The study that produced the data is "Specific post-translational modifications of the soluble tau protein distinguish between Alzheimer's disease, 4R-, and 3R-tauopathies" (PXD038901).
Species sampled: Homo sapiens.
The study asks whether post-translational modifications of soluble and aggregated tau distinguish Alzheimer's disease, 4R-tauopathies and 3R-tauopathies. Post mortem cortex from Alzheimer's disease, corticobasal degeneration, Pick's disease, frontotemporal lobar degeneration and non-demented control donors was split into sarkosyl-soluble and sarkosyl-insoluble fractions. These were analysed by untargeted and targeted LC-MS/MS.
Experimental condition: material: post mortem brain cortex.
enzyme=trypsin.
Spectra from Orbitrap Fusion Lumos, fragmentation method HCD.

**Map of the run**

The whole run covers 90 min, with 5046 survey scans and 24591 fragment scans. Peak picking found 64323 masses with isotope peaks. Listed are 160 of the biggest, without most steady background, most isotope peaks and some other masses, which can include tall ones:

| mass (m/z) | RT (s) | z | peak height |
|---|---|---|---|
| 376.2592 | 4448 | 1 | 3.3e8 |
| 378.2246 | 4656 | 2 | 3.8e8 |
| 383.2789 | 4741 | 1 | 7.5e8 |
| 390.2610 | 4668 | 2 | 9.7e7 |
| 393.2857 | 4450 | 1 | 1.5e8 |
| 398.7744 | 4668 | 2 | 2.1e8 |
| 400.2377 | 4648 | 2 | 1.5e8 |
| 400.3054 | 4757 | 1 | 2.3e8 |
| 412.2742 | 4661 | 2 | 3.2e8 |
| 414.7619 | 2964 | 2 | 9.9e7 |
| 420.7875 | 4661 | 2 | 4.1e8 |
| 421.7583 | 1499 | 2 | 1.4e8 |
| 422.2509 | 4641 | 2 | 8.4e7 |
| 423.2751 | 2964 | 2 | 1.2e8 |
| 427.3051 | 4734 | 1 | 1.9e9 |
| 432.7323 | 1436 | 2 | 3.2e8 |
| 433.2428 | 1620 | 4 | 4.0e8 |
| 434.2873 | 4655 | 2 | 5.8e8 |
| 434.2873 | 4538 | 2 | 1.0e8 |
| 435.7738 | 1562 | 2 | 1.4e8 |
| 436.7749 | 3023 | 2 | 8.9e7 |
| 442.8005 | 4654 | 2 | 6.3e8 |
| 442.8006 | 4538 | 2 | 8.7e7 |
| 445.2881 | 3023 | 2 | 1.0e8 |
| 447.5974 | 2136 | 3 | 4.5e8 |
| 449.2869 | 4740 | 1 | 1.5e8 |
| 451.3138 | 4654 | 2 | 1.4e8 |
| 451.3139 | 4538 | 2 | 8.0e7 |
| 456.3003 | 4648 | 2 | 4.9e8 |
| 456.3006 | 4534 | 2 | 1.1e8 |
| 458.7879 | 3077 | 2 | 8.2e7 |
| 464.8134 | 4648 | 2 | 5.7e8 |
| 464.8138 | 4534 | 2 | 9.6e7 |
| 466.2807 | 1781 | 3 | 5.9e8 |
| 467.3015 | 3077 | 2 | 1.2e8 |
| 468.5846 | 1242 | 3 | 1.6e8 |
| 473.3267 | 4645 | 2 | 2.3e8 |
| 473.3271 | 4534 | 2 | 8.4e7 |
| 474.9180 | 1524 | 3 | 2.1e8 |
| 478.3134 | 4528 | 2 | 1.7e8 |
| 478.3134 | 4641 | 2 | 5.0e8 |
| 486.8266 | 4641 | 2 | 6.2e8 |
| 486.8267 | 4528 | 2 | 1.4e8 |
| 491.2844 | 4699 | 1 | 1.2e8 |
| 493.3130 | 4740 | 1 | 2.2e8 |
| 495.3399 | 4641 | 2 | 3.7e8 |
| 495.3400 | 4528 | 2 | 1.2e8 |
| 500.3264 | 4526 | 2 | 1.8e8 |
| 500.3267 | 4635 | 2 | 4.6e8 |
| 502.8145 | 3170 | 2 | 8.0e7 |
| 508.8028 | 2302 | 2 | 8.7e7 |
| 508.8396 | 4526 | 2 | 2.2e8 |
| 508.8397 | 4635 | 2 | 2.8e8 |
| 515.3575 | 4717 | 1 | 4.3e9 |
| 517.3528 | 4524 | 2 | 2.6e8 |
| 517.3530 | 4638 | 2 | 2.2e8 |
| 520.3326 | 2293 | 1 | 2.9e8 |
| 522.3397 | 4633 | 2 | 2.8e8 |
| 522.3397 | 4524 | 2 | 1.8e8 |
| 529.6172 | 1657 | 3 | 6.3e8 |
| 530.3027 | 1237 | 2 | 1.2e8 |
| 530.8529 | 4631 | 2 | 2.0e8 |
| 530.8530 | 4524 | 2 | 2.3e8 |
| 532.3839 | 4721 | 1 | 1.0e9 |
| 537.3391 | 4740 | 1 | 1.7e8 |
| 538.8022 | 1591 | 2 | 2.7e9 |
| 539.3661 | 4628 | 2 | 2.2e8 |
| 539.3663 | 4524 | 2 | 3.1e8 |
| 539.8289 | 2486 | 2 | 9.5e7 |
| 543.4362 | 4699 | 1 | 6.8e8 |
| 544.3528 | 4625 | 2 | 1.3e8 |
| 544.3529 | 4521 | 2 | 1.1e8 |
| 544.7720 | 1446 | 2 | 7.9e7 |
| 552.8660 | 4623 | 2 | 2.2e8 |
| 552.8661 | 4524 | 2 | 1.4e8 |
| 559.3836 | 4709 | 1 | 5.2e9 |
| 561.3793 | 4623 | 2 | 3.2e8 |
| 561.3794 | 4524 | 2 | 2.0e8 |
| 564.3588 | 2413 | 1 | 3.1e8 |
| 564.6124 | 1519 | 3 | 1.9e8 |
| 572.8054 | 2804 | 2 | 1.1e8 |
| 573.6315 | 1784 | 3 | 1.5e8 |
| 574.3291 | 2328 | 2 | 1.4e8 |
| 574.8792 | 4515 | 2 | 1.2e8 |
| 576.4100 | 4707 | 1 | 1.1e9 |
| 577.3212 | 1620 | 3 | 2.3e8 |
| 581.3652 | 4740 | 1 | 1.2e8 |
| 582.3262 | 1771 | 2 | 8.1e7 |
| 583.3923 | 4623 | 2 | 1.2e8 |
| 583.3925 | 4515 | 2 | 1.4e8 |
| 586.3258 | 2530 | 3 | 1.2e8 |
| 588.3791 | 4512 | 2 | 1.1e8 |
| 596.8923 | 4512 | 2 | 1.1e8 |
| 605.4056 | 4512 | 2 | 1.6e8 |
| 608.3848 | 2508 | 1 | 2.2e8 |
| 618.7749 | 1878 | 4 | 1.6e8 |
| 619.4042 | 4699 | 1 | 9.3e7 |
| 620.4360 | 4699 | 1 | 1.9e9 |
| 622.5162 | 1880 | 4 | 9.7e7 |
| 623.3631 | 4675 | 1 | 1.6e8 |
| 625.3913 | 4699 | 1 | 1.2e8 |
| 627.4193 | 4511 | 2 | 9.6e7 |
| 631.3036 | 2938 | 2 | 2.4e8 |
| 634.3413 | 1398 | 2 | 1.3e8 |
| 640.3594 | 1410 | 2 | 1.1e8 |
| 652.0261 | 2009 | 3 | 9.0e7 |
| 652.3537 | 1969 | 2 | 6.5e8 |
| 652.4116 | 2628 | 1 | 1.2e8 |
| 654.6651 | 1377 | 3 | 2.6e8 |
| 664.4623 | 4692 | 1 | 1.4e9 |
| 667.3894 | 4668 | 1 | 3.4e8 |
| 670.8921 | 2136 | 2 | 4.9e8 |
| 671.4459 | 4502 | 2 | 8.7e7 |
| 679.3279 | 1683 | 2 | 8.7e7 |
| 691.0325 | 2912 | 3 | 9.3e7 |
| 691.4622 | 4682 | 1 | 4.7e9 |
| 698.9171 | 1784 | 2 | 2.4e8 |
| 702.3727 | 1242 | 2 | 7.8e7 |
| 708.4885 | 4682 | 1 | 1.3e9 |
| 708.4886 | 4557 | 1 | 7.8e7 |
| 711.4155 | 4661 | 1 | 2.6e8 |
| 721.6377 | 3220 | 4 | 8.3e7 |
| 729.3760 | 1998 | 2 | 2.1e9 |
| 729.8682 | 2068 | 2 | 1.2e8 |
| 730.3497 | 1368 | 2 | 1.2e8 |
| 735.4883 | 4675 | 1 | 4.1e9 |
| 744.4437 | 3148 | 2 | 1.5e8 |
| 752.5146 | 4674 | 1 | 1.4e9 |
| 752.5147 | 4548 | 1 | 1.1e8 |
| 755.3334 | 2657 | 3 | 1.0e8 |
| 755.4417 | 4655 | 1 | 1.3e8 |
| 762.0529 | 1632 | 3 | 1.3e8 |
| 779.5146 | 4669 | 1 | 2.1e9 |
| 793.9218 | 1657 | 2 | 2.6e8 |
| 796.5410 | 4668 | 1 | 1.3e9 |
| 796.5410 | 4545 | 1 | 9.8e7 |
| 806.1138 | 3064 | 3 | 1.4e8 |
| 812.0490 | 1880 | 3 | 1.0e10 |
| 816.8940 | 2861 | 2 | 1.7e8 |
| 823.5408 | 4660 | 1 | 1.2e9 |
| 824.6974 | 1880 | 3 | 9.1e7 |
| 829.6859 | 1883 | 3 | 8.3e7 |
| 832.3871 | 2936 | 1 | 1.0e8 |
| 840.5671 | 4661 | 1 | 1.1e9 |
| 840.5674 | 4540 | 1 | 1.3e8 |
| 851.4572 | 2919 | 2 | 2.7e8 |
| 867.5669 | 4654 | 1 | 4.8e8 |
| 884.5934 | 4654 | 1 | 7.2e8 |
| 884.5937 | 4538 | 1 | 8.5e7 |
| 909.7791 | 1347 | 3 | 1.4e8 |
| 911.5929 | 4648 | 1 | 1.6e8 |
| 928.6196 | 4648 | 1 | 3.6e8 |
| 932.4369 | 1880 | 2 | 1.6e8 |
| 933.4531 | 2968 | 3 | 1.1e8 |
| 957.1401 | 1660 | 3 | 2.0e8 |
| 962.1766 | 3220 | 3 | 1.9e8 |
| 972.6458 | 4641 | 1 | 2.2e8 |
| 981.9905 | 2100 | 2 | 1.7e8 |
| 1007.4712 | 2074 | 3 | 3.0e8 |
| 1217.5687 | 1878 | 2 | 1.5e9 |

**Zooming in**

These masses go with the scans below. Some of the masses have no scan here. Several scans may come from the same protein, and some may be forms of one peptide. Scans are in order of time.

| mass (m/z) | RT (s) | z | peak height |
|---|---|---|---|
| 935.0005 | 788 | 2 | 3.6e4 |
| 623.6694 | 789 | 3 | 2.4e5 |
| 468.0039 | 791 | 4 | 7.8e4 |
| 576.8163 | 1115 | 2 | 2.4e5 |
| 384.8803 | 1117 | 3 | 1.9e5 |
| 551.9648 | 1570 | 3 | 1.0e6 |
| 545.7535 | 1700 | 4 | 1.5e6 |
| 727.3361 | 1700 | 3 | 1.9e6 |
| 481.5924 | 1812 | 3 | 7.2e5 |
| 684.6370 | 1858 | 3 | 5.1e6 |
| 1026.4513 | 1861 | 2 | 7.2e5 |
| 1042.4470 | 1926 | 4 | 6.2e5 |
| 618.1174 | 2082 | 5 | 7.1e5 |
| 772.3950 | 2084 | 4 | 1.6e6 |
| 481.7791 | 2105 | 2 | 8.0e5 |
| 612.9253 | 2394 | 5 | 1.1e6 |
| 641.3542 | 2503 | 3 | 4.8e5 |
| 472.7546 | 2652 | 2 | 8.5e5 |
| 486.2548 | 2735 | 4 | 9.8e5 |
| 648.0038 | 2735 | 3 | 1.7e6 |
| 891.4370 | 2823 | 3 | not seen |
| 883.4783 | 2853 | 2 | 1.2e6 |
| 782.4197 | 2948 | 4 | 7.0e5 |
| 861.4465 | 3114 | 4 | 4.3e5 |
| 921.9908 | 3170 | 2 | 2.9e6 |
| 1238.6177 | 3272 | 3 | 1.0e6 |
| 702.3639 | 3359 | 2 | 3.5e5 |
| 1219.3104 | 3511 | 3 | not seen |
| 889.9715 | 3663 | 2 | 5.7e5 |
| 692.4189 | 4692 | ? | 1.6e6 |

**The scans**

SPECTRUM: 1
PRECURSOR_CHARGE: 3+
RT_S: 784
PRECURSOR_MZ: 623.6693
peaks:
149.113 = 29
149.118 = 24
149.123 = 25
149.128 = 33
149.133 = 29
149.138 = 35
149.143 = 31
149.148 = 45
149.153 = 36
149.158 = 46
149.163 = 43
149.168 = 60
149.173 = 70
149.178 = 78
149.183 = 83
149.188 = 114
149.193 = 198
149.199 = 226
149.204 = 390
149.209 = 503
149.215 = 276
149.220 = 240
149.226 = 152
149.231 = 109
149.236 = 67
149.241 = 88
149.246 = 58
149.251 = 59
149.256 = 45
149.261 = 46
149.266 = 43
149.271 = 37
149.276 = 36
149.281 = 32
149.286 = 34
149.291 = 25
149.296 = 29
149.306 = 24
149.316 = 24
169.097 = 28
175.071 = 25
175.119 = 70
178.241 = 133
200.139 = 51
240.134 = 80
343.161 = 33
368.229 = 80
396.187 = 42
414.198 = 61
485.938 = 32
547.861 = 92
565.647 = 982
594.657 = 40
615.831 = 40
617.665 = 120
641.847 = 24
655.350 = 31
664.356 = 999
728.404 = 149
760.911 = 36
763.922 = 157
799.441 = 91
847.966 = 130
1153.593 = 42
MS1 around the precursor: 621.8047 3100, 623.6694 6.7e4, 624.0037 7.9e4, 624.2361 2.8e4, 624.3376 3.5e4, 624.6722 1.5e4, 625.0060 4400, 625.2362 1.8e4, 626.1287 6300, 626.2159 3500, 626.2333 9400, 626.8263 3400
Top candidate: SSPAAKPGSTPSRPSSAKR [0.90]
From: Microtubule-associated protein RP/EB family member 2 (MAPRE2, Q15555)
Interpreted peaks: 175.071 -> b2; 175.119 -> y1; 240.134 -> int(PAA); 343.161 -> b4; 368.229 -> int(PAAK); 396.187 -> b5-H2O; 414.198 -> b5; 565.647 -> y17+++; 594.657 -> y18+++; 615.831 -> y12++; 617.665 -> precursor-H2O+++; 655.350 -> y13-H2O++; 664.356 -> y13++; 728.404 -> y14++; 763.922 -> y15++; 799.441 -> y16++; 847.966 -> y17++

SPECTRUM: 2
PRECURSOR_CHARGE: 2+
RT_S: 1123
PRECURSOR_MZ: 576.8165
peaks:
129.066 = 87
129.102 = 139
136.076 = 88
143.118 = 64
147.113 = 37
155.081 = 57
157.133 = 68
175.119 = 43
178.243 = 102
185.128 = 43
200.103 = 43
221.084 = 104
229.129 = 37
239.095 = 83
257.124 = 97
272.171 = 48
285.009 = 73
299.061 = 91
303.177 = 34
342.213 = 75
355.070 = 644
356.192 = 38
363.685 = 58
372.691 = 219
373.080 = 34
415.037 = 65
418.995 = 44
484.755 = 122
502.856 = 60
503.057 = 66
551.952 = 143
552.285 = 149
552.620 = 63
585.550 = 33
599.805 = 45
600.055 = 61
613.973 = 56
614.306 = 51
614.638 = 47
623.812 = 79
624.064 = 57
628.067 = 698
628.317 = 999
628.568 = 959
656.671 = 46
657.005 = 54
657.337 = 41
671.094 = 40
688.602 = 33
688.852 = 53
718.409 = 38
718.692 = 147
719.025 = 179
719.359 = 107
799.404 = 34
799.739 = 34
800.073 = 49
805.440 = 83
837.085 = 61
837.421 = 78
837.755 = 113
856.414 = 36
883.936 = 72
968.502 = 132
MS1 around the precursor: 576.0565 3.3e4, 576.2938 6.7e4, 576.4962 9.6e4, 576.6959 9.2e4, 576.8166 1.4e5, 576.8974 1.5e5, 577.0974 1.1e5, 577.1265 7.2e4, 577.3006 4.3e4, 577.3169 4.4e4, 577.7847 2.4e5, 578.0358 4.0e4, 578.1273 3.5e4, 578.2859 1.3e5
Top candidate: ALYSSIKNEK [0.90]
From: PH and SEC7 domain-containing protein 1 (PSD, A5PKW4)
Interpreted peaks: 129.102 -> y1-H2O; 136.076 -> immonium Y; 147.113 -> y1; 157.133 -> a2; 185.128 -> b2; 484.755 -> y8++; 718.409 -> y6; 805.440 -> y7; 968.502 -> y8

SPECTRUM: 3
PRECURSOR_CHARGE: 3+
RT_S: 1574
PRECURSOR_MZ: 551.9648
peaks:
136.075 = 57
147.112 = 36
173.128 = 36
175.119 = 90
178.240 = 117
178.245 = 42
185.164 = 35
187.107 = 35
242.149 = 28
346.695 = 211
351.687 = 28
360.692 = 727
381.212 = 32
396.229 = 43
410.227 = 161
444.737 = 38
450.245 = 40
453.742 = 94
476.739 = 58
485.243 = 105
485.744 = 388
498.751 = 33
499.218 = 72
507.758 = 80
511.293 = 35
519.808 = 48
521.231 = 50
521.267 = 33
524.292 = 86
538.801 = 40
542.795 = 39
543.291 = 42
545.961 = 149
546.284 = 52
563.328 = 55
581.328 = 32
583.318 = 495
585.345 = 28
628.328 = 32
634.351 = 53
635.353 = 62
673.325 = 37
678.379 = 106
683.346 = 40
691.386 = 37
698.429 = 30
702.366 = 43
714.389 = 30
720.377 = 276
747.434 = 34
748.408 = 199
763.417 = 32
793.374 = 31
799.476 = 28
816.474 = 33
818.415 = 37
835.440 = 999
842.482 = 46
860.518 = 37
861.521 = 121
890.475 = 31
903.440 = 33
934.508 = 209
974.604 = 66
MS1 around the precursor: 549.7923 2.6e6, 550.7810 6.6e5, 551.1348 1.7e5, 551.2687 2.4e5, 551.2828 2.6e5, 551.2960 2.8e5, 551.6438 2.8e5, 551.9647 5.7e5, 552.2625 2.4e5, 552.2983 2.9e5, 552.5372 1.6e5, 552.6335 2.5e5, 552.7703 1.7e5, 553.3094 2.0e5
Top candidate: RLPTDHVSGQLQFR [0.99]
From: E3 ubiquitin-protein ligase HECW1 (HECW1, Q76N89)
Interpreted peaks: 175.119 -> y1; 187.107 -> int(VS); 242.149 -> int(QL); 351.687 -> b6-H2O++; 360.692 -> b6++; 410.227 -> b7++; 444.737 -> b8-H2O++; 450.245 -> y3; 453.742 -> b8++; 545.961 -> precursor-H2O+++; 546.284 -> b10++; 563.328 -> y4; 583.318 -> b5; 691.386 -> y5; 702.366 -> b6-H2O; 720.377 -> b6; 748.408 -> y6; 818.415 -> y7-NH3; 835.440 -> y7; 934.508 -> y8

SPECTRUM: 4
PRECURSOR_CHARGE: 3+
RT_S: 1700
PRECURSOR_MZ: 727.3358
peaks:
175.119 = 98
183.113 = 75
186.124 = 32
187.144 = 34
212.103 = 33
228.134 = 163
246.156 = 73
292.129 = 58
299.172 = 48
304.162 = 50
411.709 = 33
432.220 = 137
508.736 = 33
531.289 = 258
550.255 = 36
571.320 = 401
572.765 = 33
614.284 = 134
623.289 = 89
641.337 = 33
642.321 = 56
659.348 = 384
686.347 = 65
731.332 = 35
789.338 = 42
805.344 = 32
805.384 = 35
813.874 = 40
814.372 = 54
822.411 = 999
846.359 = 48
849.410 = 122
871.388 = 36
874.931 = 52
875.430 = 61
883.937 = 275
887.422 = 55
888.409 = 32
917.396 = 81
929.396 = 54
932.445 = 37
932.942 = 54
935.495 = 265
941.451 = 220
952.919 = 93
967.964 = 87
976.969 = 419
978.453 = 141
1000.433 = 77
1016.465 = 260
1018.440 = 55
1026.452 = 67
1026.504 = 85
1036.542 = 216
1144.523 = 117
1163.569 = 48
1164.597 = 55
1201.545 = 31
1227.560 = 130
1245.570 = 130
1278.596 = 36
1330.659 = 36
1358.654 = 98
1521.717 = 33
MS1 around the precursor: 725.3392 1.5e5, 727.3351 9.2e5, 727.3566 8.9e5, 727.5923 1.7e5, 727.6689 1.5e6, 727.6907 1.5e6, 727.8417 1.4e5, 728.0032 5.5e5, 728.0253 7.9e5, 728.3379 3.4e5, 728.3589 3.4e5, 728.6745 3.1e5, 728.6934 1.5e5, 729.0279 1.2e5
Top candidate: KFYDANYDGKEYDPVEAR [0.99]
From: Microtubule-associated protein RP/EB family member 2 (MAPRE2, Q15555)
Interpreted peaks: 175.119 -> y1; 246.156 -> y2; 571.320 -> y5; 686.347 -> y6; 805.344 -> b13++; 813.874 -> y14++; 814.372 -> y14++ M+1; 849.410 -> y7; 871.388 -> y15++; 952.919 -> y16++; 978.453 -> y8; 1026.452 -> y17++; 1163.569 -> y10; 1278.596 -> y11
Probably mixed in: GAVADTRDTEQTLYQVQER [z=3] - 228.134 -> b3; 299.172 -> b4; 304.162 -> y2; 432.220 -> y3; 531.289 -> y4; 659.348 -> y5; 822.411 -> y6; 887.422 -> b9; 935.495 -> y7; 1016.465 -> b10; 1036.542 -> y8; 1144.523 -> b11; 1164.597 -> y9; 1245.570 -> b12; 1358.654 -> b13; 1521.717 -> b14

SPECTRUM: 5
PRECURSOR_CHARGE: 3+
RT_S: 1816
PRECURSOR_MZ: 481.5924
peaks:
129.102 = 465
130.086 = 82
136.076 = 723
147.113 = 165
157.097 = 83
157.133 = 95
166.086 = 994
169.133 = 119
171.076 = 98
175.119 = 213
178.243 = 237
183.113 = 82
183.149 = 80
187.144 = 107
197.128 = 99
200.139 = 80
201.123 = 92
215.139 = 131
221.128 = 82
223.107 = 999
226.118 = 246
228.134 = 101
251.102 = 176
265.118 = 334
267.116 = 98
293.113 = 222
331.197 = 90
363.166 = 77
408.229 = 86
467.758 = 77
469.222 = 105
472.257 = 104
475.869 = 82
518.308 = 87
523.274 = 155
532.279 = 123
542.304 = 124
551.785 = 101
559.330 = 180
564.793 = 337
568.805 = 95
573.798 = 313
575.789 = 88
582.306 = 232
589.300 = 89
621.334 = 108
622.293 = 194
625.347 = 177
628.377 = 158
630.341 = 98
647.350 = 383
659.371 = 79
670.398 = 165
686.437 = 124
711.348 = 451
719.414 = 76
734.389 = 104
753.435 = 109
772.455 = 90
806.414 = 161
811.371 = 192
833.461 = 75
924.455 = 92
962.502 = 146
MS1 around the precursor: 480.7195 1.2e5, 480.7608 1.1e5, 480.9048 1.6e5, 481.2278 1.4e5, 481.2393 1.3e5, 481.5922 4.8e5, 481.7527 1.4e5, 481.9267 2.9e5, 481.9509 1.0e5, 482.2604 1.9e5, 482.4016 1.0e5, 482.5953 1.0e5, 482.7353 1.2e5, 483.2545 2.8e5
Top candidate: RGINTKYETTIF [0.99]
From: Isoform 3 of Ankyrin repeat and sterile alpha motif domain-containing protein 1B (ANKS1B, Q7Z6G8-3) (or a close relative)
Interpreted peaks: 136.076 -> immonium Y; 166.086 -> y1; 408.229 -> b7-H2O++; 523.274 -> b9-H2O++; 532.279 -> b9++; 542.304 -> b5; 573.798 -> b10-H2O++; 630.341 -> b11-H2O++; 670.398 -> b6; 833.461 -> b7; 962.502 -> b8

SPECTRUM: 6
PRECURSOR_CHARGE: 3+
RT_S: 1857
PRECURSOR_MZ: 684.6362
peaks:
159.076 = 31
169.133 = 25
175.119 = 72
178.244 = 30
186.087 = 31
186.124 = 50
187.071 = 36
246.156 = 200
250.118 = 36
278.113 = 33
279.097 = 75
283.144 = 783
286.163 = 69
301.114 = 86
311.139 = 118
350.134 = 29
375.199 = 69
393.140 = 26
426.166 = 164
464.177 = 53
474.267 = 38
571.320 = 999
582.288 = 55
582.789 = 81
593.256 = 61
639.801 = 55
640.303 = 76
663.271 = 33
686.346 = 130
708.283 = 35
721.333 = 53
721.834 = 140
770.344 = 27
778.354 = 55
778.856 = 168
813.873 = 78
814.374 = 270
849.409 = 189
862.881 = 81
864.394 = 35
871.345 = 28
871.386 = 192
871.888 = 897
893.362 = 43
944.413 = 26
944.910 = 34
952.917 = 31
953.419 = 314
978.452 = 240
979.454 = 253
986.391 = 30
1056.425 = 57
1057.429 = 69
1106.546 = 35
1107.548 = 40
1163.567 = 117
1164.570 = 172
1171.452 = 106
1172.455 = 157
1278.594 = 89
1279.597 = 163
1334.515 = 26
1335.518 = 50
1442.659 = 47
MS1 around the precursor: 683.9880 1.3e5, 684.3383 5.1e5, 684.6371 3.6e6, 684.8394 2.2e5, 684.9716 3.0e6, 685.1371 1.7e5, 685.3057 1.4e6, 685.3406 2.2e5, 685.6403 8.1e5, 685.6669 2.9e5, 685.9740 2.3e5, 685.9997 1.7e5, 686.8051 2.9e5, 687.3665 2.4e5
Against scan 4, the neutral mass is about 128.10 Da lighter. Shared peaks include that scan's y6, y7, y8, y10, y11, y14++, y15++ and y16++.
Top candidate: FYDANYDGKEYDPVEAR [0.99]
From: Microtubule-associated protein RP/EB family member 2 (MAPRE2, Q15555)
Interpreted peaks: 159.076 -> int(DA-CO); 175.119 -> y1; 186.087 -> int(AN); 186.124 -> int(GK); 187.071 -> int(DA); 246.156 -> y2; 250.118 -> int(NY-CO); 278.113 -> int(NY); 279.097 -> int(YD); 283.144 -> a2; 286.163 -> y5++; 301.114 -> int(DAN); 311.139 -> b2; 350.134 -> int(YDA); 375.199 -> y3; 393.140 -> int(NYD); 426.166 -> b3; 464.177 -> int(YDAN); 474.267 -> y4; 571.320 -> y5; 582.288 -> y10++; 639.801 -> y11++; 640.303 -> y11++ M+1; 686.346 -> y6; 721.333 -> y12++; 778.354 -> y13++; 813.873 -> y14++; 849.409 -> y7; 871.386 -> y15++; 944.413 -> y16-NH3++; 944.910 -> y16-NH3++ M+1; 952.917 -> y16++; 978.452 -> y8; 979.454 -> y8 M+1; 1057.429 -> b9-NH3; 1106.546 -> y9; 1107.548 -> y9 M+1; 1163.567 -> y10; 1278.594 -> y11

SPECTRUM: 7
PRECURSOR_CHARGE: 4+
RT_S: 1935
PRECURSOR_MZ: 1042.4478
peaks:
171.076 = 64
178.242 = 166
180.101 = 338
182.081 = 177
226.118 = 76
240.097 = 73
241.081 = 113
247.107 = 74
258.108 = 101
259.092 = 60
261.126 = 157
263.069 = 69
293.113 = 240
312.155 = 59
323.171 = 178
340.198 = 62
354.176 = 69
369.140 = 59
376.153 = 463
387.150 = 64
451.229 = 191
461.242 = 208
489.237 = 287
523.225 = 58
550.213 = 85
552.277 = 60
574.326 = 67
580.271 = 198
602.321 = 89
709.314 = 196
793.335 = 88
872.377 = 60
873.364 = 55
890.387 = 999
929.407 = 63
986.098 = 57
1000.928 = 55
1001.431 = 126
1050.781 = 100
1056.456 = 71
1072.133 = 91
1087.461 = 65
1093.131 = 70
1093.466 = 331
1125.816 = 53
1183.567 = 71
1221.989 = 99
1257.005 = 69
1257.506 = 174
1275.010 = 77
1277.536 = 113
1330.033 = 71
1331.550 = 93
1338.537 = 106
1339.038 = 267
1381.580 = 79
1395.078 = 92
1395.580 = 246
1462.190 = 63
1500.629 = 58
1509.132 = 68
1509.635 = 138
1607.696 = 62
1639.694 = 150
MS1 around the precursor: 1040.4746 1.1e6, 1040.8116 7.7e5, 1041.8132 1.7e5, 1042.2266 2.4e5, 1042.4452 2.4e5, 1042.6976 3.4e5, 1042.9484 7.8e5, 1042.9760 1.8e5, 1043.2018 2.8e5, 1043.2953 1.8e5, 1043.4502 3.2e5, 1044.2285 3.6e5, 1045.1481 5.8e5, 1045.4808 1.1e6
Top candidate: LM[+15.9949]DILYASEEHEGHTEEPEAEEQAHEQQPPQQEEY [0.60]
From: Microtubule-associated protein RP/EB family member 2 (MAPRE2, Q15555), if the peptide is right
Interpreted peaks: 182.081 -> y1; 261.126 -> b2; 293.113 -> y2-H2O; 312.155 -> b3-CH4SO; 323.171 -> int(QPP); 354.176 -> int(QQP); 369.140 -> int(EEQ-H2O); 376.153 -> b3; 387.150 -> int(EEQ); 451.229 -> int(QQPP); 461.242 -> a4; 489.237 -> b4; 523.225 -> int(HEQQ); 550.213 -> y4-H2O; 574.326 -> a5; 580.271 -> int(PPQQE); 602.321 -> b5; 709.314 -> int(PPQQEE); 793.335 -> y6; 872.377 -> y7-H2O; 873.364 -> y7-NH3; 890.387 -> y7; 1000.928 -> b17++; 1001.431 -> b17++ M+1; 1093.131 -> b28+++; 1395.580 -> y11-NH3

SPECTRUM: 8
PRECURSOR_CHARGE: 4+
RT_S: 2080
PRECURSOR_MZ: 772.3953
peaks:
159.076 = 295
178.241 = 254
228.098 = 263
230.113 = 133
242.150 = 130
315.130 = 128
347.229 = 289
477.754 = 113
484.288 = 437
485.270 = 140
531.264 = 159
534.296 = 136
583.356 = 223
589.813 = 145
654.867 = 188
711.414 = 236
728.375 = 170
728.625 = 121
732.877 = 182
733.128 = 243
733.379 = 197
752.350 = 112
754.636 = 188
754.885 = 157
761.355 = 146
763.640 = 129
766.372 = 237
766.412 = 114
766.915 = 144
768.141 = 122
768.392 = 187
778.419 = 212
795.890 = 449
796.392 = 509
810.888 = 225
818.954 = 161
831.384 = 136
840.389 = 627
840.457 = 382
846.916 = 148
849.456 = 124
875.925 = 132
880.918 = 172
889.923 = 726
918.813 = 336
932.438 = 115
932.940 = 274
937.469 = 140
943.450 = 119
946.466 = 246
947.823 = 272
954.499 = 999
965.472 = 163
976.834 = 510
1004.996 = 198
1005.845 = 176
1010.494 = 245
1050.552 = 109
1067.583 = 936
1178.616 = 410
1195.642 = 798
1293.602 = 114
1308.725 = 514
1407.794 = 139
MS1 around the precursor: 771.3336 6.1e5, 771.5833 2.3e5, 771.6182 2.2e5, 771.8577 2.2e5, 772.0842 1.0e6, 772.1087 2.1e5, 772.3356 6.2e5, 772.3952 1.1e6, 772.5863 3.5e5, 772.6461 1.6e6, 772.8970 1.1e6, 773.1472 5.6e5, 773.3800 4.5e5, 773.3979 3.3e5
Top candidate: ASSSGSASKSDKDLETQVIQLNEQVHSLK [0.99]
From: Microtubule-associated protein RP/EB family member 2 (MAPRE2, Q15555)
Interpreted peaks: 159.076 -> b2; 228.098 -> b3-H2O; 230.113 -> int(TQ); 242.150 -> int(IQ); 315.130 -> b4-H2O; 347.229 -> y3; 477.754 -> y8++; 484.288 -> y4; 534.296 -> y9++; 583.356 -> y5; 589.813 -> y10-NH3++; 654.867 -> y11++; 711.414 -> y6; 732.877 -> y27++++; 733.128 -> y27++++ M+1; 733.379 -> y27++++ M+2; 754.636 -> y28++++; 754.885 -> y28++++ M+1; 768.141 -> precursor-NH3++++; 768.392 -> precursor-NH3++++ M+1; 818.954 -> y14++; 831.384 -> b17-H2O++; 840.389 -> b17++; 840.457 -> y7; 880.918 -> b18-H2O++; 889.923 -> b18++; 918.813 -> y25+++; 937.469 -> y8-NH3; 946.466 -> b19++; 947.823 -> y26+++; 954.499 -> y8; 976.834 -> y27+++; 1005.845 -> y28+++; 1010.494 -> b20++; 1050.552 -> y9-NH3; 1067.583 -> y9; 1178.616 -> y10-NH3; 1195.642 -> y10; 1308.725 -> y11; 1407.794 -> y12

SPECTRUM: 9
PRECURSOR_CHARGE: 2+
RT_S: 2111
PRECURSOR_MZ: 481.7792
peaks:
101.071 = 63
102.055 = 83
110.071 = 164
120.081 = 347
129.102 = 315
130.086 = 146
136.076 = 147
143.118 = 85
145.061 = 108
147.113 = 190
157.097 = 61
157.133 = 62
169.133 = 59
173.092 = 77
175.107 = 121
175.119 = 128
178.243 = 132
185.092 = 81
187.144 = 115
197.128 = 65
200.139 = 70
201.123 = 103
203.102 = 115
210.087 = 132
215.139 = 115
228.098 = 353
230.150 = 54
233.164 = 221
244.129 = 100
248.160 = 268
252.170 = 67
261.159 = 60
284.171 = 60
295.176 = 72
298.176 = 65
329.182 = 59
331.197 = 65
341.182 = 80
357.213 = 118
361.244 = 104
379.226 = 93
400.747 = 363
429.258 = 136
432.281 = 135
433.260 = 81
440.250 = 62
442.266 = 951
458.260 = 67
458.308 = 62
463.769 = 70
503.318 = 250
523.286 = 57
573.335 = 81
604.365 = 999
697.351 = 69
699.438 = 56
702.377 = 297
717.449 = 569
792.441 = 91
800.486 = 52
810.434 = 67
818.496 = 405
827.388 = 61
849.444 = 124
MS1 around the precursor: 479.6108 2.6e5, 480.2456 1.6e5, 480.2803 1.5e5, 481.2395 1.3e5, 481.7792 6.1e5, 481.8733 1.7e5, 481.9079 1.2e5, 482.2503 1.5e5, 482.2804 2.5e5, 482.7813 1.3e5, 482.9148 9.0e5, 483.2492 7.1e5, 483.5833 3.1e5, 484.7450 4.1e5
Top candidate: VASTTATALK [0.99]
From: Beta,beta-carotene 15,15'-dioxygenase (BCO1, Q9HAY6)
Interpreted peaks: 129.102 -> y1-H2O; 130.086 -> y1-NH3; 143.118 -> a2; 147.113 -> y1; 230.150 -> a3; 244.129 -> int(ATA); 341.182 -> b4-H2O; 357.213 -> int(ATAL); 432.281 -> y4; 503.318 -> y5; 604.365 -> y6; 792.441 -> y8

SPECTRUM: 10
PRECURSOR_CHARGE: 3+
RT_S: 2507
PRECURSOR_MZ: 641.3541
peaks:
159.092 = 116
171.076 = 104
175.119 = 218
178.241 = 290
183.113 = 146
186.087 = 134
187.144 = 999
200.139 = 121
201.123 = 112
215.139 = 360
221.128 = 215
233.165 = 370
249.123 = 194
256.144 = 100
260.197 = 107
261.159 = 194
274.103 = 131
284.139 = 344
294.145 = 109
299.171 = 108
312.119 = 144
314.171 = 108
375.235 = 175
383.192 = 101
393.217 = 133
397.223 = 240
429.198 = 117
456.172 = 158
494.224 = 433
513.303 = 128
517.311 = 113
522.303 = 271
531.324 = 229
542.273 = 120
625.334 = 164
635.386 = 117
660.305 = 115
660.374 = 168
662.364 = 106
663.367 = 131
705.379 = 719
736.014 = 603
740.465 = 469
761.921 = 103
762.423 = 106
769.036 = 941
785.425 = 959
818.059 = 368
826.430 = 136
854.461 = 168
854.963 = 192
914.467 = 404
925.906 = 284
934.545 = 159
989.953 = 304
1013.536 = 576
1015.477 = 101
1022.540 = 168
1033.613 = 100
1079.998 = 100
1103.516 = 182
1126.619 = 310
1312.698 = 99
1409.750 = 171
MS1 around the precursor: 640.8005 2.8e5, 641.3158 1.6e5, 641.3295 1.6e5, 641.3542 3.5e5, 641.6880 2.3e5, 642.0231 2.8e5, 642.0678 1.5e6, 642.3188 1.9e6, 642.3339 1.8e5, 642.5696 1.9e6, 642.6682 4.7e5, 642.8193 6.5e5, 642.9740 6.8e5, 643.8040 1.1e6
Top candidate: TLANLPWIVEPGQEAKR [0.99]
From: Isoform 3 of Ankyrin repeat and sterile alpha motif domain-containing protein 1B (ANKS1B, Q7Z6G8-3) (or a close relative)
Interpreted peaks: 159.092 -> immonium W; 175.119 -> y1; 187.144 -> a2; 215.139 -> b2; 299.171 -> int(LAN); 383.192 -> b4-NH3; 393.217 -> y7++; 397.223 -> int(LPW); 513.303 -> b5; 625.334 -> int(PWIVE); 705.379 -> y12++; 761.921 -> y13++; 762.423 -> y13++ M+1; 785.425 -> y7; 854.461 -> y15++; 854.963 -> y15++ M+1; 914.467 -> y8; 1013.536 -> y9; 1126.619 -> y10; 1312.698 -> y11; 1409.750 -> y12

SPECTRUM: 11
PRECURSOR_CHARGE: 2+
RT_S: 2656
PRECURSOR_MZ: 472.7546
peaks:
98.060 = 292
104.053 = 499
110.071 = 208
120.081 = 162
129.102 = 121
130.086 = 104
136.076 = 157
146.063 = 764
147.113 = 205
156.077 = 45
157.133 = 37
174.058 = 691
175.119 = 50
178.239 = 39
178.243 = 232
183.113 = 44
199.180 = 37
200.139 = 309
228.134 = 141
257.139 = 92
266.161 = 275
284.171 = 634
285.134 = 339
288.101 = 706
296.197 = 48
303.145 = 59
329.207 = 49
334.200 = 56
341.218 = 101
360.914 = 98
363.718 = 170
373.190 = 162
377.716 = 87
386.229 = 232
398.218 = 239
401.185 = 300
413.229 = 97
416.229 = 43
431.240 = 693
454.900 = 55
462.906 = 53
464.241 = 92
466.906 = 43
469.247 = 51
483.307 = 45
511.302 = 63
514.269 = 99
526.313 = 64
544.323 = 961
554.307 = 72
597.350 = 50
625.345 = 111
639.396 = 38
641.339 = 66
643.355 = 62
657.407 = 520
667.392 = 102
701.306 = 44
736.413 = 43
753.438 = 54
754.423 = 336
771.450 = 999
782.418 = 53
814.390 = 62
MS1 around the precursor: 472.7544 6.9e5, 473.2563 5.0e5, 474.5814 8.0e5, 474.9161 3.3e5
Top candidate: [+42.0106]-MNLIFHK [0.99]
From: Isoform 6 of Disks large-associated protein 1 (DLGAP1, O14490-6) (or a close relative)
Interpreted peaks: 104.053 -> immonium M; 110.071 -> immonium H; 120.081 -> immonium F; 129.102 -> y1-H2O; 130.086 -> y1-NH3; 146.063 -> a1; 147.113 -> y1; 174.058 -> b1; 200.139 -> int(NL-CO); 228.134 -> int(NL); 257.139 -> int(FH-CO); 266.161 -> y2-H2O; 284.171 -> y2; 285.134 -> int(FH); 288.101 -> b2; 329.207 -> y5++; 341.218 -> int(NLI); 373.190 -> a3; 377.716 -> y6-NH3++; 386.229 -> y6++; 398.218 -> int(IFH); 401.185 -> b3; 413.229 -> y3-H2O; 431.240 -> y3; 464.241 -> precursor-NH3++; 511.302 -> int(LIFH); 514.269 -> b4; 526.313 -> y4-H2O; 544.323 -> y4; 657.407 -> y5; 754.423 -> y6-NH3; 771.450 -> y6

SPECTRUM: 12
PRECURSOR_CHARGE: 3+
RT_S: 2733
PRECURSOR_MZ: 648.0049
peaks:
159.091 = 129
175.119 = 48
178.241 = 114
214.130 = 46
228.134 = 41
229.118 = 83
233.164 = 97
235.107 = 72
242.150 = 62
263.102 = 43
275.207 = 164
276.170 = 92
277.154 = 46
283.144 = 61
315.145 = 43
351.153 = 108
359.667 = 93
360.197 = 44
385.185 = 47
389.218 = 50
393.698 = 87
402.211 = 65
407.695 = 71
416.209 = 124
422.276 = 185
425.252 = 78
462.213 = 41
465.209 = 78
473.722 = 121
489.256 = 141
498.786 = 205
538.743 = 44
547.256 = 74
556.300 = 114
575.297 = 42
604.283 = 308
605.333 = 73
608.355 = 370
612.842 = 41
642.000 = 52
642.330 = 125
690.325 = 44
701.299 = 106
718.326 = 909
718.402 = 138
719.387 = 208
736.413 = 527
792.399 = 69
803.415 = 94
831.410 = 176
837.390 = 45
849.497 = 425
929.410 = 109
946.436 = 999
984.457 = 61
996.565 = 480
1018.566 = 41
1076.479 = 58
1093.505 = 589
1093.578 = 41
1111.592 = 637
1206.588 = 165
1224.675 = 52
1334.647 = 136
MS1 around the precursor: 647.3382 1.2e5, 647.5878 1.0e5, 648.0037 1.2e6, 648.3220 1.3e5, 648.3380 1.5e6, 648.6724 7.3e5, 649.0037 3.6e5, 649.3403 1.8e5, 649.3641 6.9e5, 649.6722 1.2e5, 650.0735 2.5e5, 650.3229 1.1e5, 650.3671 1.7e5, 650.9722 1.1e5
Top candidate: GRFQDNLDFIQWFKK [0.99]
From: Microtubule-associated protein RP/EB family member 2 (MAPRE2, Q15555)
Interpreted peaks: 159.091 -> immonium W; 214.130 -> b2; 228.134 -> int(NL); 229.118 -> int(LD); 235.107 -> int(DF-CO); 242.150 -> int(IQ); 263.102 -> int(DF); 275.207 -> y2; 276.170 -> int(FK); 315.145 -> int(QW); 351.153 -> b6-NH3++; 359.667 -> b6++; 360.197 -> y5-NH3++; 389.218 -> int(FIQ); 407.695 -> b7-NH3++; 416.209 -> b7++; 422.276 -> y3; 425.252 -> y6++; 462.213 -> int(QWF); 465.209 -> b8-NH3++; 473.722 -> b8++; 489.256 -> b4; 498.786 -> y7++; 538.743 -> b9-NH3++; 547.256 -> b9++; 556.300 -> y8++; 575.297 -> int(FIQW); 604.283 -> b5; 608.355 -> y4; 612.842 -> y9++; 642.000 -> precursor-H2O+++; 642.330 -> precursor-NH3+++; 701.299 -> b6-NH3; 718.326 -> b6; 719.387 -> y5-NH3; 736.413 -> y5; 803.415 -> a7; 831.410 -> b7; 849.497 -> y6; 929.410 -> b8-NH3; 946.436 -> b8; 996.565 -> y7; 1076.479 -> b9-NH3; 1093.505 -> b9; 1093.578 -> y8-H2O; 1111.592 -> y8; 1206.588 -> b10; 1224.675 -> y9; 1334.647 -> b11

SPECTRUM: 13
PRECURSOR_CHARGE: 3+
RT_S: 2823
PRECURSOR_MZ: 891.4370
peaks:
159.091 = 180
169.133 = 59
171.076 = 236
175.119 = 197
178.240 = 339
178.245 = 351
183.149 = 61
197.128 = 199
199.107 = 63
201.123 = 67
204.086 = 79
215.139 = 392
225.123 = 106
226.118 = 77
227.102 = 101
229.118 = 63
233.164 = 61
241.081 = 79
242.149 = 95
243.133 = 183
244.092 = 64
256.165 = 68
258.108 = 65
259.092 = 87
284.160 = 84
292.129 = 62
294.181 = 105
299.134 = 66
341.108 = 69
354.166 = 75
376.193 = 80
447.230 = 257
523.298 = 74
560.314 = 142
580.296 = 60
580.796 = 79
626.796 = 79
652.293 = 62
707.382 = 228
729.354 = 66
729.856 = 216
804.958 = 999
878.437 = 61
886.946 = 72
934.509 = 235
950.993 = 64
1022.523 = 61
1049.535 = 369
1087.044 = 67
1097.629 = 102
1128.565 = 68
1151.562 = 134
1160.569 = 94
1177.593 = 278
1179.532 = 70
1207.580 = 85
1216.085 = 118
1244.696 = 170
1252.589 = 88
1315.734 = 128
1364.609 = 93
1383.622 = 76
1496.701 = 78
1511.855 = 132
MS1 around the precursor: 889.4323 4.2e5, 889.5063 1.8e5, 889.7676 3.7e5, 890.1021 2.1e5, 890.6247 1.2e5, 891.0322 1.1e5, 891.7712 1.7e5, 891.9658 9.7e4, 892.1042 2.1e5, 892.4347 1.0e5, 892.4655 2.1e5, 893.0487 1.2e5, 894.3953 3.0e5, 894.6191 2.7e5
Top candidate: ELEEETGLHTGWIQN[+0.9840]GGLFIASNR [0.90]
From: Sarcosine dehydrogenase, mitochondrial (SARDH, Q9UL12)
Interpreted peaks: 159.091 -> immonium W; 175.119 -> y1; 215.139 -> a2; 225.123 -> b2-H2O; 243.133 -> b2; 354.166 -> b3-H2O; 376.193 -> y3; 447.230 -> y4; 560.314 -> y5; 580.296 -> y11-H2O++; 580.796 -> y11-H2O++ M+1; 707.382 -> y6; 934.509 -> y9; 1049.535 -> y10; 1160.569 -> y11-NH3; 1177.593 -> y11; 1364.609 -> b12-H2O

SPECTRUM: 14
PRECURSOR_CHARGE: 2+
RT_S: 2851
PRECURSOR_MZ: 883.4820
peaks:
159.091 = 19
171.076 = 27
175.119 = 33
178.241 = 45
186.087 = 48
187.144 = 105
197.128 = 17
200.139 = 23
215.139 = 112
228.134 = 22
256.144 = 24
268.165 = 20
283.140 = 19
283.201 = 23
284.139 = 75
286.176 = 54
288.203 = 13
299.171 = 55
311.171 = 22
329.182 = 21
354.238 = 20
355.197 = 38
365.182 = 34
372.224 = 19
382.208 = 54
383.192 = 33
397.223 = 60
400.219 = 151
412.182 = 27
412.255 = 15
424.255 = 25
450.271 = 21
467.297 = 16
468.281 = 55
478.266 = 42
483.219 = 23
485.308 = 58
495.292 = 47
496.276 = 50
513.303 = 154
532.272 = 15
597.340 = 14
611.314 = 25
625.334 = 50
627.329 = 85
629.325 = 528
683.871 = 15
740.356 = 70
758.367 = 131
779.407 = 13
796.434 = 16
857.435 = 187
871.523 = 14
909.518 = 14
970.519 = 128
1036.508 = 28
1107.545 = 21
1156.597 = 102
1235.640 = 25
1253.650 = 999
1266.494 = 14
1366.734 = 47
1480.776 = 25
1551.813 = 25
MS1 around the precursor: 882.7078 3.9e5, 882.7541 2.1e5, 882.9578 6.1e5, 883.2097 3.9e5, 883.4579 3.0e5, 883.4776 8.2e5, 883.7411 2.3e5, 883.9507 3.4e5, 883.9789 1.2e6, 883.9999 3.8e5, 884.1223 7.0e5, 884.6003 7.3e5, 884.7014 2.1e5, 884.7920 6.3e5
Against scan 10, the neutral mass is about 156.09 Da lighter. The peaks in common include that scan's b2 and b5. Shifted by that mass: that scan's y7 to 629.325 (y6 here), y8 to 758.367 (y7 here), y9 to 857.435 (y8 here), y10 to 970.519 (y9 here), y11 to 1156.597 (y10 here).
Top candidate: TLANLPWIVEPGQEAK [0.90]
From: Isoform 3 of Ankyrin repeat and sterile alpha motif domain-containing protein 1B (ANKS1B, Q7Z6G8-3) (or a close relative)
Interpreted peaks: 159.091 -> immonium W; 186.087 -> int(AN); 187.144 -> a2; 197.128 -> b2-H2O; 200.139 -> y2-H2O; 215.139 -> b2; 228.134 -> int(NL); 256.144 -> int(PW-CO); 268.165 -> b3-H2O; 283.140 -> int(PGQ); 284.139 -> int(PW); 286.176 -> b3; 299.171 -> int(LAN); 329.182 -> y3-H2O; 372.224 -> a4; 382.208 -> b4-H2O; 383.192 -> b4-NH3; 397.223 -> int(LPW); 400.219 -> b4; 412.182 -> int(EPGQ); 412.255 -> int(LANL); 483.219 -> int(PGQEA); 485.308 -> a5; 495.292 -> b5-H2O; 496.276 -> b5-NH3; 513.303 -> b5; 532.272 -> y5; 611.314 -> y6-H2O; 625.334 -> int(PWIVE); 627.329 -> y11++; 629.325 -> y6; 683.871 -> y12++; 740.356 -> y7-H2O; 758.367 -> y7; 779.407 -> b7-NH3; 796.434 -> b7; 857.435 -> y8; 909.518 -> b8; 970.519 -> y9; 1156.597 -> y10; 1235.640 -> y11-H2O; 1253.650 -> y11; 1366.734 -> y12; 1480.776 -> y13; 1551.813 -> y14

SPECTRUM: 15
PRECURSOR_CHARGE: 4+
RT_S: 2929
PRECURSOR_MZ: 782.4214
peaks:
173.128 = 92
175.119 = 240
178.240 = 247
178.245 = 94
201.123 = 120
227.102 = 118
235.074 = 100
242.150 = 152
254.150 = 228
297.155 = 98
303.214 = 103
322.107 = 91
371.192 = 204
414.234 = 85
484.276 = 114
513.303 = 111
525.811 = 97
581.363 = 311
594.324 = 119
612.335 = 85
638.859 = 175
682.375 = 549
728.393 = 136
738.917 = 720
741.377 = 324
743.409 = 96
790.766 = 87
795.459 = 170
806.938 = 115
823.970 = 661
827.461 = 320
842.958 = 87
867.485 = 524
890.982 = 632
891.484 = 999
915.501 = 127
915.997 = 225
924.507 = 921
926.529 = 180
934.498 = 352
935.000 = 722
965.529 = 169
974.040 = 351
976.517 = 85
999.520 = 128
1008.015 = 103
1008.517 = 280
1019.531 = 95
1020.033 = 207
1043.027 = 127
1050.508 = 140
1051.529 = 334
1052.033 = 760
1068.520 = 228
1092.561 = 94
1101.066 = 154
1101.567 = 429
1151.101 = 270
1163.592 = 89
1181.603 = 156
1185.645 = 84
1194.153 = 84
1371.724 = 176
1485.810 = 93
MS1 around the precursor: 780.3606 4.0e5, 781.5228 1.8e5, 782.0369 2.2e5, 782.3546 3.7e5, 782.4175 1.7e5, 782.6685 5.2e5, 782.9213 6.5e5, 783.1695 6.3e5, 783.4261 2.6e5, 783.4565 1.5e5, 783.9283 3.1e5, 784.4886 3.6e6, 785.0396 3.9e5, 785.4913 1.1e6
Top candidate: ISALQSAGVVVSM[+15.9949]SPAQLGTTIYKEFEKR [0.99]
From: Succinate--CoA ligase [ADP/GDP-forming] subunit alpha, mitochondrial (SUCLG1, P53597)
Interpreted peaks: 173.128 -> a2; 175.119 -> y1; 201.123 -> b2; 254.150 -> b3-H2O; 297.155 -> int(PAQ); 303.214 -> y2; 322.107 -> int(SM[+15.9949]S); 513.303 -> b5; 594.324 -> y15+++; 728.393 -> b8; 806.938 -> y13++; 827.461 -> b9; 890.982 -> y15++; 891.484 -> y15++ M+1; 926.529 -> b10; 934.498 -> y16++; 935.000 -> y16++ M+1; 999.520 -> y7; 1008.015 -> y17++; 1019.531 -> y18-CH4SO++; 1020.033 -> y18-CH4SO++ M+1; 1043.027 -> y18-NH3++; 1051.529 -> y18++; 1052.033 -> y18++ M+1; 1092.561 -> y19-NH3++; 1101.066 -> y19++; 1371.724 -> y11
Probably mixed in: AGLELGAEPETIVNSGLISPEGLAIDHIRR [z=4] - 242.150 -> b3; 371.192 -> b4; 484.276 -> b5; 581.363 -> y4; 612.335 -> b7; 741.377 -> b8; 1068.520 -> b11; 1181.603 -> b12

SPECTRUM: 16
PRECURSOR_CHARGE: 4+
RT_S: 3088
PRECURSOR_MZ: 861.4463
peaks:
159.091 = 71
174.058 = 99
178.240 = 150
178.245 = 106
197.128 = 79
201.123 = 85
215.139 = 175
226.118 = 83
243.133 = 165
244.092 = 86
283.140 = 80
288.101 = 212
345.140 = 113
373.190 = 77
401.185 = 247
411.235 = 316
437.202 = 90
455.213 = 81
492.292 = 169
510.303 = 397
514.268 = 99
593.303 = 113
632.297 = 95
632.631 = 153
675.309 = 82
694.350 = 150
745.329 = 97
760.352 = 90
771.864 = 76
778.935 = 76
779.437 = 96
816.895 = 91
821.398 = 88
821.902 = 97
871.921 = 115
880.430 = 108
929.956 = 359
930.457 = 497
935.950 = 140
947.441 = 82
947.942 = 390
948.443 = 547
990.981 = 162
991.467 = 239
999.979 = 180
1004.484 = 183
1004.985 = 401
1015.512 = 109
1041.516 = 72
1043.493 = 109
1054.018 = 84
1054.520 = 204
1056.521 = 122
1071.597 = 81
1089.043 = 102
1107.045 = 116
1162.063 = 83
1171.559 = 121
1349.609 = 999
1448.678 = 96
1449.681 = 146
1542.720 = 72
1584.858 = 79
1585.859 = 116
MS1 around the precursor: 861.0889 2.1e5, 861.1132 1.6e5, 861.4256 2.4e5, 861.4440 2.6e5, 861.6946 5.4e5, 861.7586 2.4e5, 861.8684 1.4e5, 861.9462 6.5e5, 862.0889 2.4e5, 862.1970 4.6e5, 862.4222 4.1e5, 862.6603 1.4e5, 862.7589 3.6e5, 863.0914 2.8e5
Against scan 11, this peptide measures about 2498.26 Da heavier. The peaks in common include scan 11's b1, b2, b3 and b4.
Top candidate: [+42.0106]-MNLIFHKDILFGIPANKVPQDEWTGYTPR [0.90]
From: Isoform 6 of Disks large-associated protein 1 (DLGAP1, O14490-6) (or a close relative)
Interpreted peaks: 159.091 -> immonium W; 174.058 -> b1; 283.140 -> int(PAN); 288.101 -> b2; 373.190 -> a3; 401.185 -> b3; 411.235 -> int(PANK); 510.303 -> int(PANKV); 514.268 -> b4; 593.303 -> y5; 675.309 -> y11++; 694.350 -> y6; 880.430 -> y7; 929.956 -> y16++; 930.457 -> y16++ M+1; 991.467 -> y8-H2O; 1041.516 -> b8; 1349.609 -> y11; 1448.678 -> y12; 1449.681 -> y12 M+1; 1584.858 -> b13; 1585.859 -> b13 M+1

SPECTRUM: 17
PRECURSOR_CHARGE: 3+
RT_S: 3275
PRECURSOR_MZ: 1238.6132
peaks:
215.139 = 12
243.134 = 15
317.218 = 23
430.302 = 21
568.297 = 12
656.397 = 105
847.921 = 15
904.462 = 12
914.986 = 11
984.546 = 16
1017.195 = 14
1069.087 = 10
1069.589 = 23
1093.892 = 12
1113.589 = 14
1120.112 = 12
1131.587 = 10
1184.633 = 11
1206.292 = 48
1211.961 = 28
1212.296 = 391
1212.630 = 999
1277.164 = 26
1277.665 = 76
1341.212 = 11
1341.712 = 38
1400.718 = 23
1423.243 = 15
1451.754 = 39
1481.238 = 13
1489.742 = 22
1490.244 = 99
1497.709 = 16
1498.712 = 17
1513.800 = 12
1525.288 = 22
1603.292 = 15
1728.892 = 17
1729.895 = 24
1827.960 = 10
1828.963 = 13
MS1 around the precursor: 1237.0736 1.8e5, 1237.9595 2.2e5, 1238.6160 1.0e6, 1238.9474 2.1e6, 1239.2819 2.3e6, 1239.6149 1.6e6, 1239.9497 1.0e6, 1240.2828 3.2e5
Top candidate: RQQLPGNATDWIWAGLDPDTDYDVALVPESNVR picked at isotope +2 [0.55]
From: von Willebrand factor A domain-containing protein 1 (VWA1, Q6PCB0), if the peptide is right
Interpreted peaks: 847.921 -> b15++; 904.462 -> b16++; 984.546 -> y9; 1497.709 -> b27-NH3++

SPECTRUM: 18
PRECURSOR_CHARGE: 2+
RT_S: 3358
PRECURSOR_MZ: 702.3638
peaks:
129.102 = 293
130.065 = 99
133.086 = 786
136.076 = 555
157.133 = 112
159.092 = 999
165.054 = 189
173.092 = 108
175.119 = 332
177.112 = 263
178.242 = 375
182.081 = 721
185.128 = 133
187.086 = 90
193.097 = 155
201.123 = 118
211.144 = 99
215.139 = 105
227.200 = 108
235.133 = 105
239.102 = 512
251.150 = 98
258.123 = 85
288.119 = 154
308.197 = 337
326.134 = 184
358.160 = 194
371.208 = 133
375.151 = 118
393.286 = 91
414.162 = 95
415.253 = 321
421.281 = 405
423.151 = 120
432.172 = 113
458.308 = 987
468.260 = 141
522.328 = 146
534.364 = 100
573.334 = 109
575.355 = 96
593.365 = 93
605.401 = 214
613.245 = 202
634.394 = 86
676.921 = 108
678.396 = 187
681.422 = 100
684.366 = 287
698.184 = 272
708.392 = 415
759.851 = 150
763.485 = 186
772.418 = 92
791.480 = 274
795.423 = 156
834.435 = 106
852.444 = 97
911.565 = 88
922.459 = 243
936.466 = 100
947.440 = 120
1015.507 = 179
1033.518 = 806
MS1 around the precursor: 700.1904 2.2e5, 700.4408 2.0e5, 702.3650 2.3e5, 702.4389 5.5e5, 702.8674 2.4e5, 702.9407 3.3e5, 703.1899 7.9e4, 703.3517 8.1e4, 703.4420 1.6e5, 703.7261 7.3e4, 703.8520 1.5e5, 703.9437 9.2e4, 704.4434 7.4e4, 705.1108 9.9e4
Top candidate: LAWPPLLTADSGY [0.99]
From: von Willebrand factor A domain-containing protein 1 (VWA1, Q6PCB0)
Interpreted peaks: 136.076 -> immonium Y; 157.133 -> a2; 159.092 -> immonium W; 182.081 -> y1; 185.128 -> b2; 239.102 -> y2; 288.119 -> int(TAD); 308.197 -> int(PPL); 326.134 -> y3; 371.208 -> b3; 375.151 -> int(TADS); 421.281 -> int(PPLL); 423.151 -> y4-H2O; 468.260 -> b4; 522.328 -> int(PPLLT); 593.365 -> int(PPLLTA); 613.245 -> y6; 678.396 -> b6; 763.485 -> a7; 791.480 -> b7; 936.466 -> y9; 1015.507 -> y10-H2O; 1033.518 -> y10

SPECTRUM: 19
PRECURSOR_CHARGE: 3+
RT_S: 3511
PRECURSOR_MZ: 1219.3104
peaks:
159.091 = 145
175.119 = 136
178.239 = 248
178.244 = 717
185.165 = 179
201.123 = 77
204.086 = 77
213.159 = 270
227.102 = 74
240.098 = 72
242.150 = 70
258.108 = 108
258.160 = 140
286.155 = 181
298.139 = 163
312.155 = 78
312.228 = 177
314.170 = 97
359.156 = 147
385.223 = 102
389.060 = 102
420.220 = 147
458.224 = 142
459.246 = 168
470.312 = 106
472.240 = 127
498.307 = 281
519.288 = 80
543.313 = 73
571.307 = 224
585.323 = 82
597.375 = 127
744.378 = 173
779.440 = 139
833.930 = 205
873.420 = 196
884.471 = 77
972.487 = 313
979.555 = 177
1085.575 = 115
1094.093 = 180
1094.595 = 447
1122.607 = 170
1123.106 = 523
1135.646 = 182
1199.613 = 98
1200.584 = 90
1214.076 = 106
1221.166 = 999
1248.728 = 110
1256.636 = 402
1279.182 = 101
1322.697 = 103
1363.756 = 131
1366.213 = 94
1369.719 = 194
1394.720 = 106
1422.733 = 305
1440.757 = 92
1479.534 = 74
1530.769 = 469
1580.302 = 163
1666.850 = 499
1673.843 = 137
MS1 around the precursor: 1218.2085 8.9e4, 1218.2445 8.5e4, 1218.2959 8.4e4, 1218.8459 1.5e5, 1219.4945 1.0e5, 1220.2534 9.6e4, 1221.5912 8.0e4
Top candidate: VLVWVTDGGSSDPVGPPMQELKDLGVTVFIVSTGR [0.90]
From: von Willebrand factor A domain-containing protein 1 (VWA1, Q6PCB0)
Interpreted peaks: 159.091 -> immonium W; 175.119 -> y1; 185.165 -> a2; 213.159 -> b2; 312.155 -> int(DPV); 312.228 -> b3; 385.223 -> int(VWV); 420.220 -> y4; 470.312 -> a4; 498.307 -> b4; 519.288 -> y5; 597.375 -> b5; 779.440 -> y7; 979.555 -> y9; 1085.575 -> y20-NH3++; 1094.093 -> y20++; 1094.595 -> y20++ M+1; 1122.607 -> y21++; 1135.646 -> y11; 1248.728 -> y12; 1363.756 -> y13

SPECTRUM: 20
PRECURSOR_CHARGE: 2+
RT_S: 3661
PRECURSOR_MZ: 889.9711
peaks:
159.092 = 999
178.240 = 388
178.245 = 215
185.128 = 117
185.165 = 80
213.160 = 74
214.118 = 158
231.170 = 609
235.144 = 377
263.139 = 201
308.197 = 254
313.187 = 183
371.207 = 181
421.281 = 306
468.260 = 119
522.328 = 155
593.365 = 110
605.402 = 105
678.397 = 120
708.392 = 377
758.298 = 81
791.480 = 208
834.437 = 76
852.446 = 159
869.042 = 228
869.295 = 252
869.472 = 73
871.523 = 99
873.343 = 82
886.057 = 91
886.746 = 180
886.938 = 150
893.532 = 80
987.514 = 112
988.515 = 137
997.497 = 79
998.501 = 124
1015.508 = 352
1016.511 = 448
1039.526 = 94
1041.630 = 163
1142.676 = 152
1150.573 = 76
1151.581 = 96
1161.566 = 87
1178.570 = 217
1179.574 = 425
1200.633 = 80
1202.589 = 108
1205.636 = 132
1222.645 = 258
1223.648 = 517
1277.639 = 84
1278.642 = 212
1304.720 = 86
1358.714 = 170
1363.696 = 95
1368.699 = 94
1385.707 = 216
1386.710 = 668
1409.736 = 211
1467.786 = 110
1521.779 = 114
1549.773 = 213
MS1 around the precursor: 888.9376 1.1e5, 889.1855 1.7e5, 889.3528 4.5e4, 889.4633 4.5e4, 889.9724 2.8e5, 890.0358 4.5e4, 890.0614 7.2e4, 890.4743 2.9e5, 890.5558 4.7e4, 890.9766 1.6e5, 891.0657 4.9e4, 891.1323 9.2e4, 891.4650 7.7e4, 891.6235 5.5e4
Relative to scan 18, the neutral mass is about 375.21 Da heavier. Shared peaks include that scan's b2, b3, b4, b6 and b7.
Top candidate: LAWPPLLTADSGYYVL [0.99]
From: von Willebrand factor A domain-containing protein 1 (VWA1, Q6PCB0)
Interpreted peaks: 159.092 -> immonium W; 185.128 -> b2; 213.160 -> y2-H2O; 231.170 -> y2; 308.197 -> int(PPL); 371.207 -> b3; 421.281 -> int(PPLL); 468.260 -> b4; 522.328 -> int(PPLLT); 593.365 -> int(PPLLTA); 678.397 -> b6; 791.480 -> b7; 1222.645 -> b12; 1385.707 -> b13

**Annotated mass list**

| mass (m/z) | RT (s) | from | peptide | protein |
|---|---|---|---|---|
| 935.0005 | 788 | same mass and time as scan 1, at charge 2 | SSPAAKPGSTPSRPSSAKR | MAPRE2 |
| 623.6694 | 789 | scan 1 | SSPAAKPGSTPSRPSSAKR | MAPRE2 |
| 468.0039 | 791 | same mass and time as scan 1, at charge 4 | SSPAAKPGSTPSRPSSAKR | MAPRE2 |
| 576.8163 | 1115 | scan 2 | ALYSSIKNEK | PSD |
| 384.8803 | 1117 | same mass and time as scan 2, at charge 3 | ALYSSIKNEK | PSD |
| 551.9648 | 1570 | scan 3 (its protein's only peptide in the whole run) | RLPTDHVSGQLQFR | HECW1 (rests on one peptide) |
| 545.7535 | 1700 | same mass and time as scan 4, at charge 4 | KFYDANYDGKEYDPVEAR | MAPRE2 |
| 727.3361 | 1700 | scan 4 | KFYDANYDGKEYDPVEAR | MAPRE2 |
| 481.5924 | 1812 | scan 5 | RGINTKYETTIF | ANKS1B (or a close relative) |
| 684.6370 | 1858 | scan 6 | FYDANYDGKEYDPVEAR | MAPRE2 |
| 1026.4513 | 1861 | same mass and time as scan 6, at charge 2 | FYDANYDGKEYDPVEAR | MAPRE2 |
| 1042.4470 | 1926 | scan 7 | LM[+15.9949]DILYASEEHEGHTEEPEAEEQAHEQQPPQQEEY (uncertain) | MAPRE2, if the peptide is right |
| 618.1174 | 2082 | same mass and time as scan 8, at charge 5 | ASSSGSASKSDKDLETQVIQLNEQVHSLK | MAPRE2 |
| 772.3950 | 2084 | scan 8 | ASSSGSASKSDKDLETQVIQLNEQVHSLK | MAPRE2 |
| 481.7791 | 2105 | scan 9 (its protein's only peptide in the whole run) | VASTTATALK | BCO1 (rests on one peptide) |
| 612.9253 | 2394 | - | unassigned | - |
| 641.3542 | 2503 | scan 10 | TLANLPWIVEPGQEAKR | ANKS1B (or a close relative) |
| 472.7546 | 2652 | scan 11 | [+42.0106]-MNLIFHK | DLGAP1 (or a close relative) |
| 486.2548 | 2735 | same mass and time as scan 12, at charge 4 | GRFQDNLDFIQWFKK | MAPRE2 |
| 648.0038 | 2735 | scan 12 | GRFQDNLDFIQWFKK | MAPRE2 |
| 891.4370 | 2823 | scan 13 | ELEEETGLHTGWIQN[+0.9840]GGLFIASNR | SARDH |
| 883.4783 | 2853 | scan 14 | TLANLPWIVEPGQEAK | ANKS1B (or a close relative) |
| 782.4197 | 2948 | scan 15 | ISALQSAGVVVSM[+15.9949]SPAQLGTTIYKEFEKR | SUCLG1 |
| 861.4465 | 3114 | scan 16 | [+42.0106]-MNLIFHKDILFGIPANKVPQDEWTGYTPR | DLGAP1 (or a close relative) |
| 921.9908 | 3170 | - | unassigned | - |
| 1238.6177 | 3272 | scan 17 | RQQLPGNATDWIWAGLDPDTDYDVALVPESNVR picked at isotope +2 (uncertain) | VWA1, if the peptide is right |
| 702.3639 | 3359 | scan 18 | LAWPPLLTADSGY | VWA1 |
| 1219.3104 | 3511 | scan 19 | VLVWVTDGGSSDPVGPPMQELKDLGVTVFIVSTGR | VWA1 |
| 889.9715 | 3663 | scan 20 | LAWPPLLTADSGYYVL | VWA1 |
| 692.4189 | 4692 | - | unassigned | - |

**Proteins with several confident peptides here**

- Scans 1, 4, 6, 8 and 12: 5 peptides of Microtubule-associated protein RP/EB family member 2 (MAPRE2, Q15555). These scans cover residues 142-173 and 208-255 of its 327 residues. Scan 7 may belong here too.
- Scans 5, 10 and 14: 3 peptides of Isoform 3 of Ankyrin repeat and sterile alpha motif domain-containing protein 1B (ANKS1B, Q7Z6G8-3). These scans cover residues 483-510 of its 510 residues. Each could also come from a close relative.
- Scans 11 and 16: 2 peptides of Isoform 6 of Disks large-associated protein 1 (DLGAP1, O14490-6). These scans cover residues 1-29 of its 685 residues. Each could also come from a close relative.
- Scans 18, 19 and 20: 3 peptides of von Willebrand factor A domain-containing protein 1 (VWA1, Q6PCB0). These scans cover residues 138-172 and 230-245 of its 445 residues. Scan 17 may belong here too.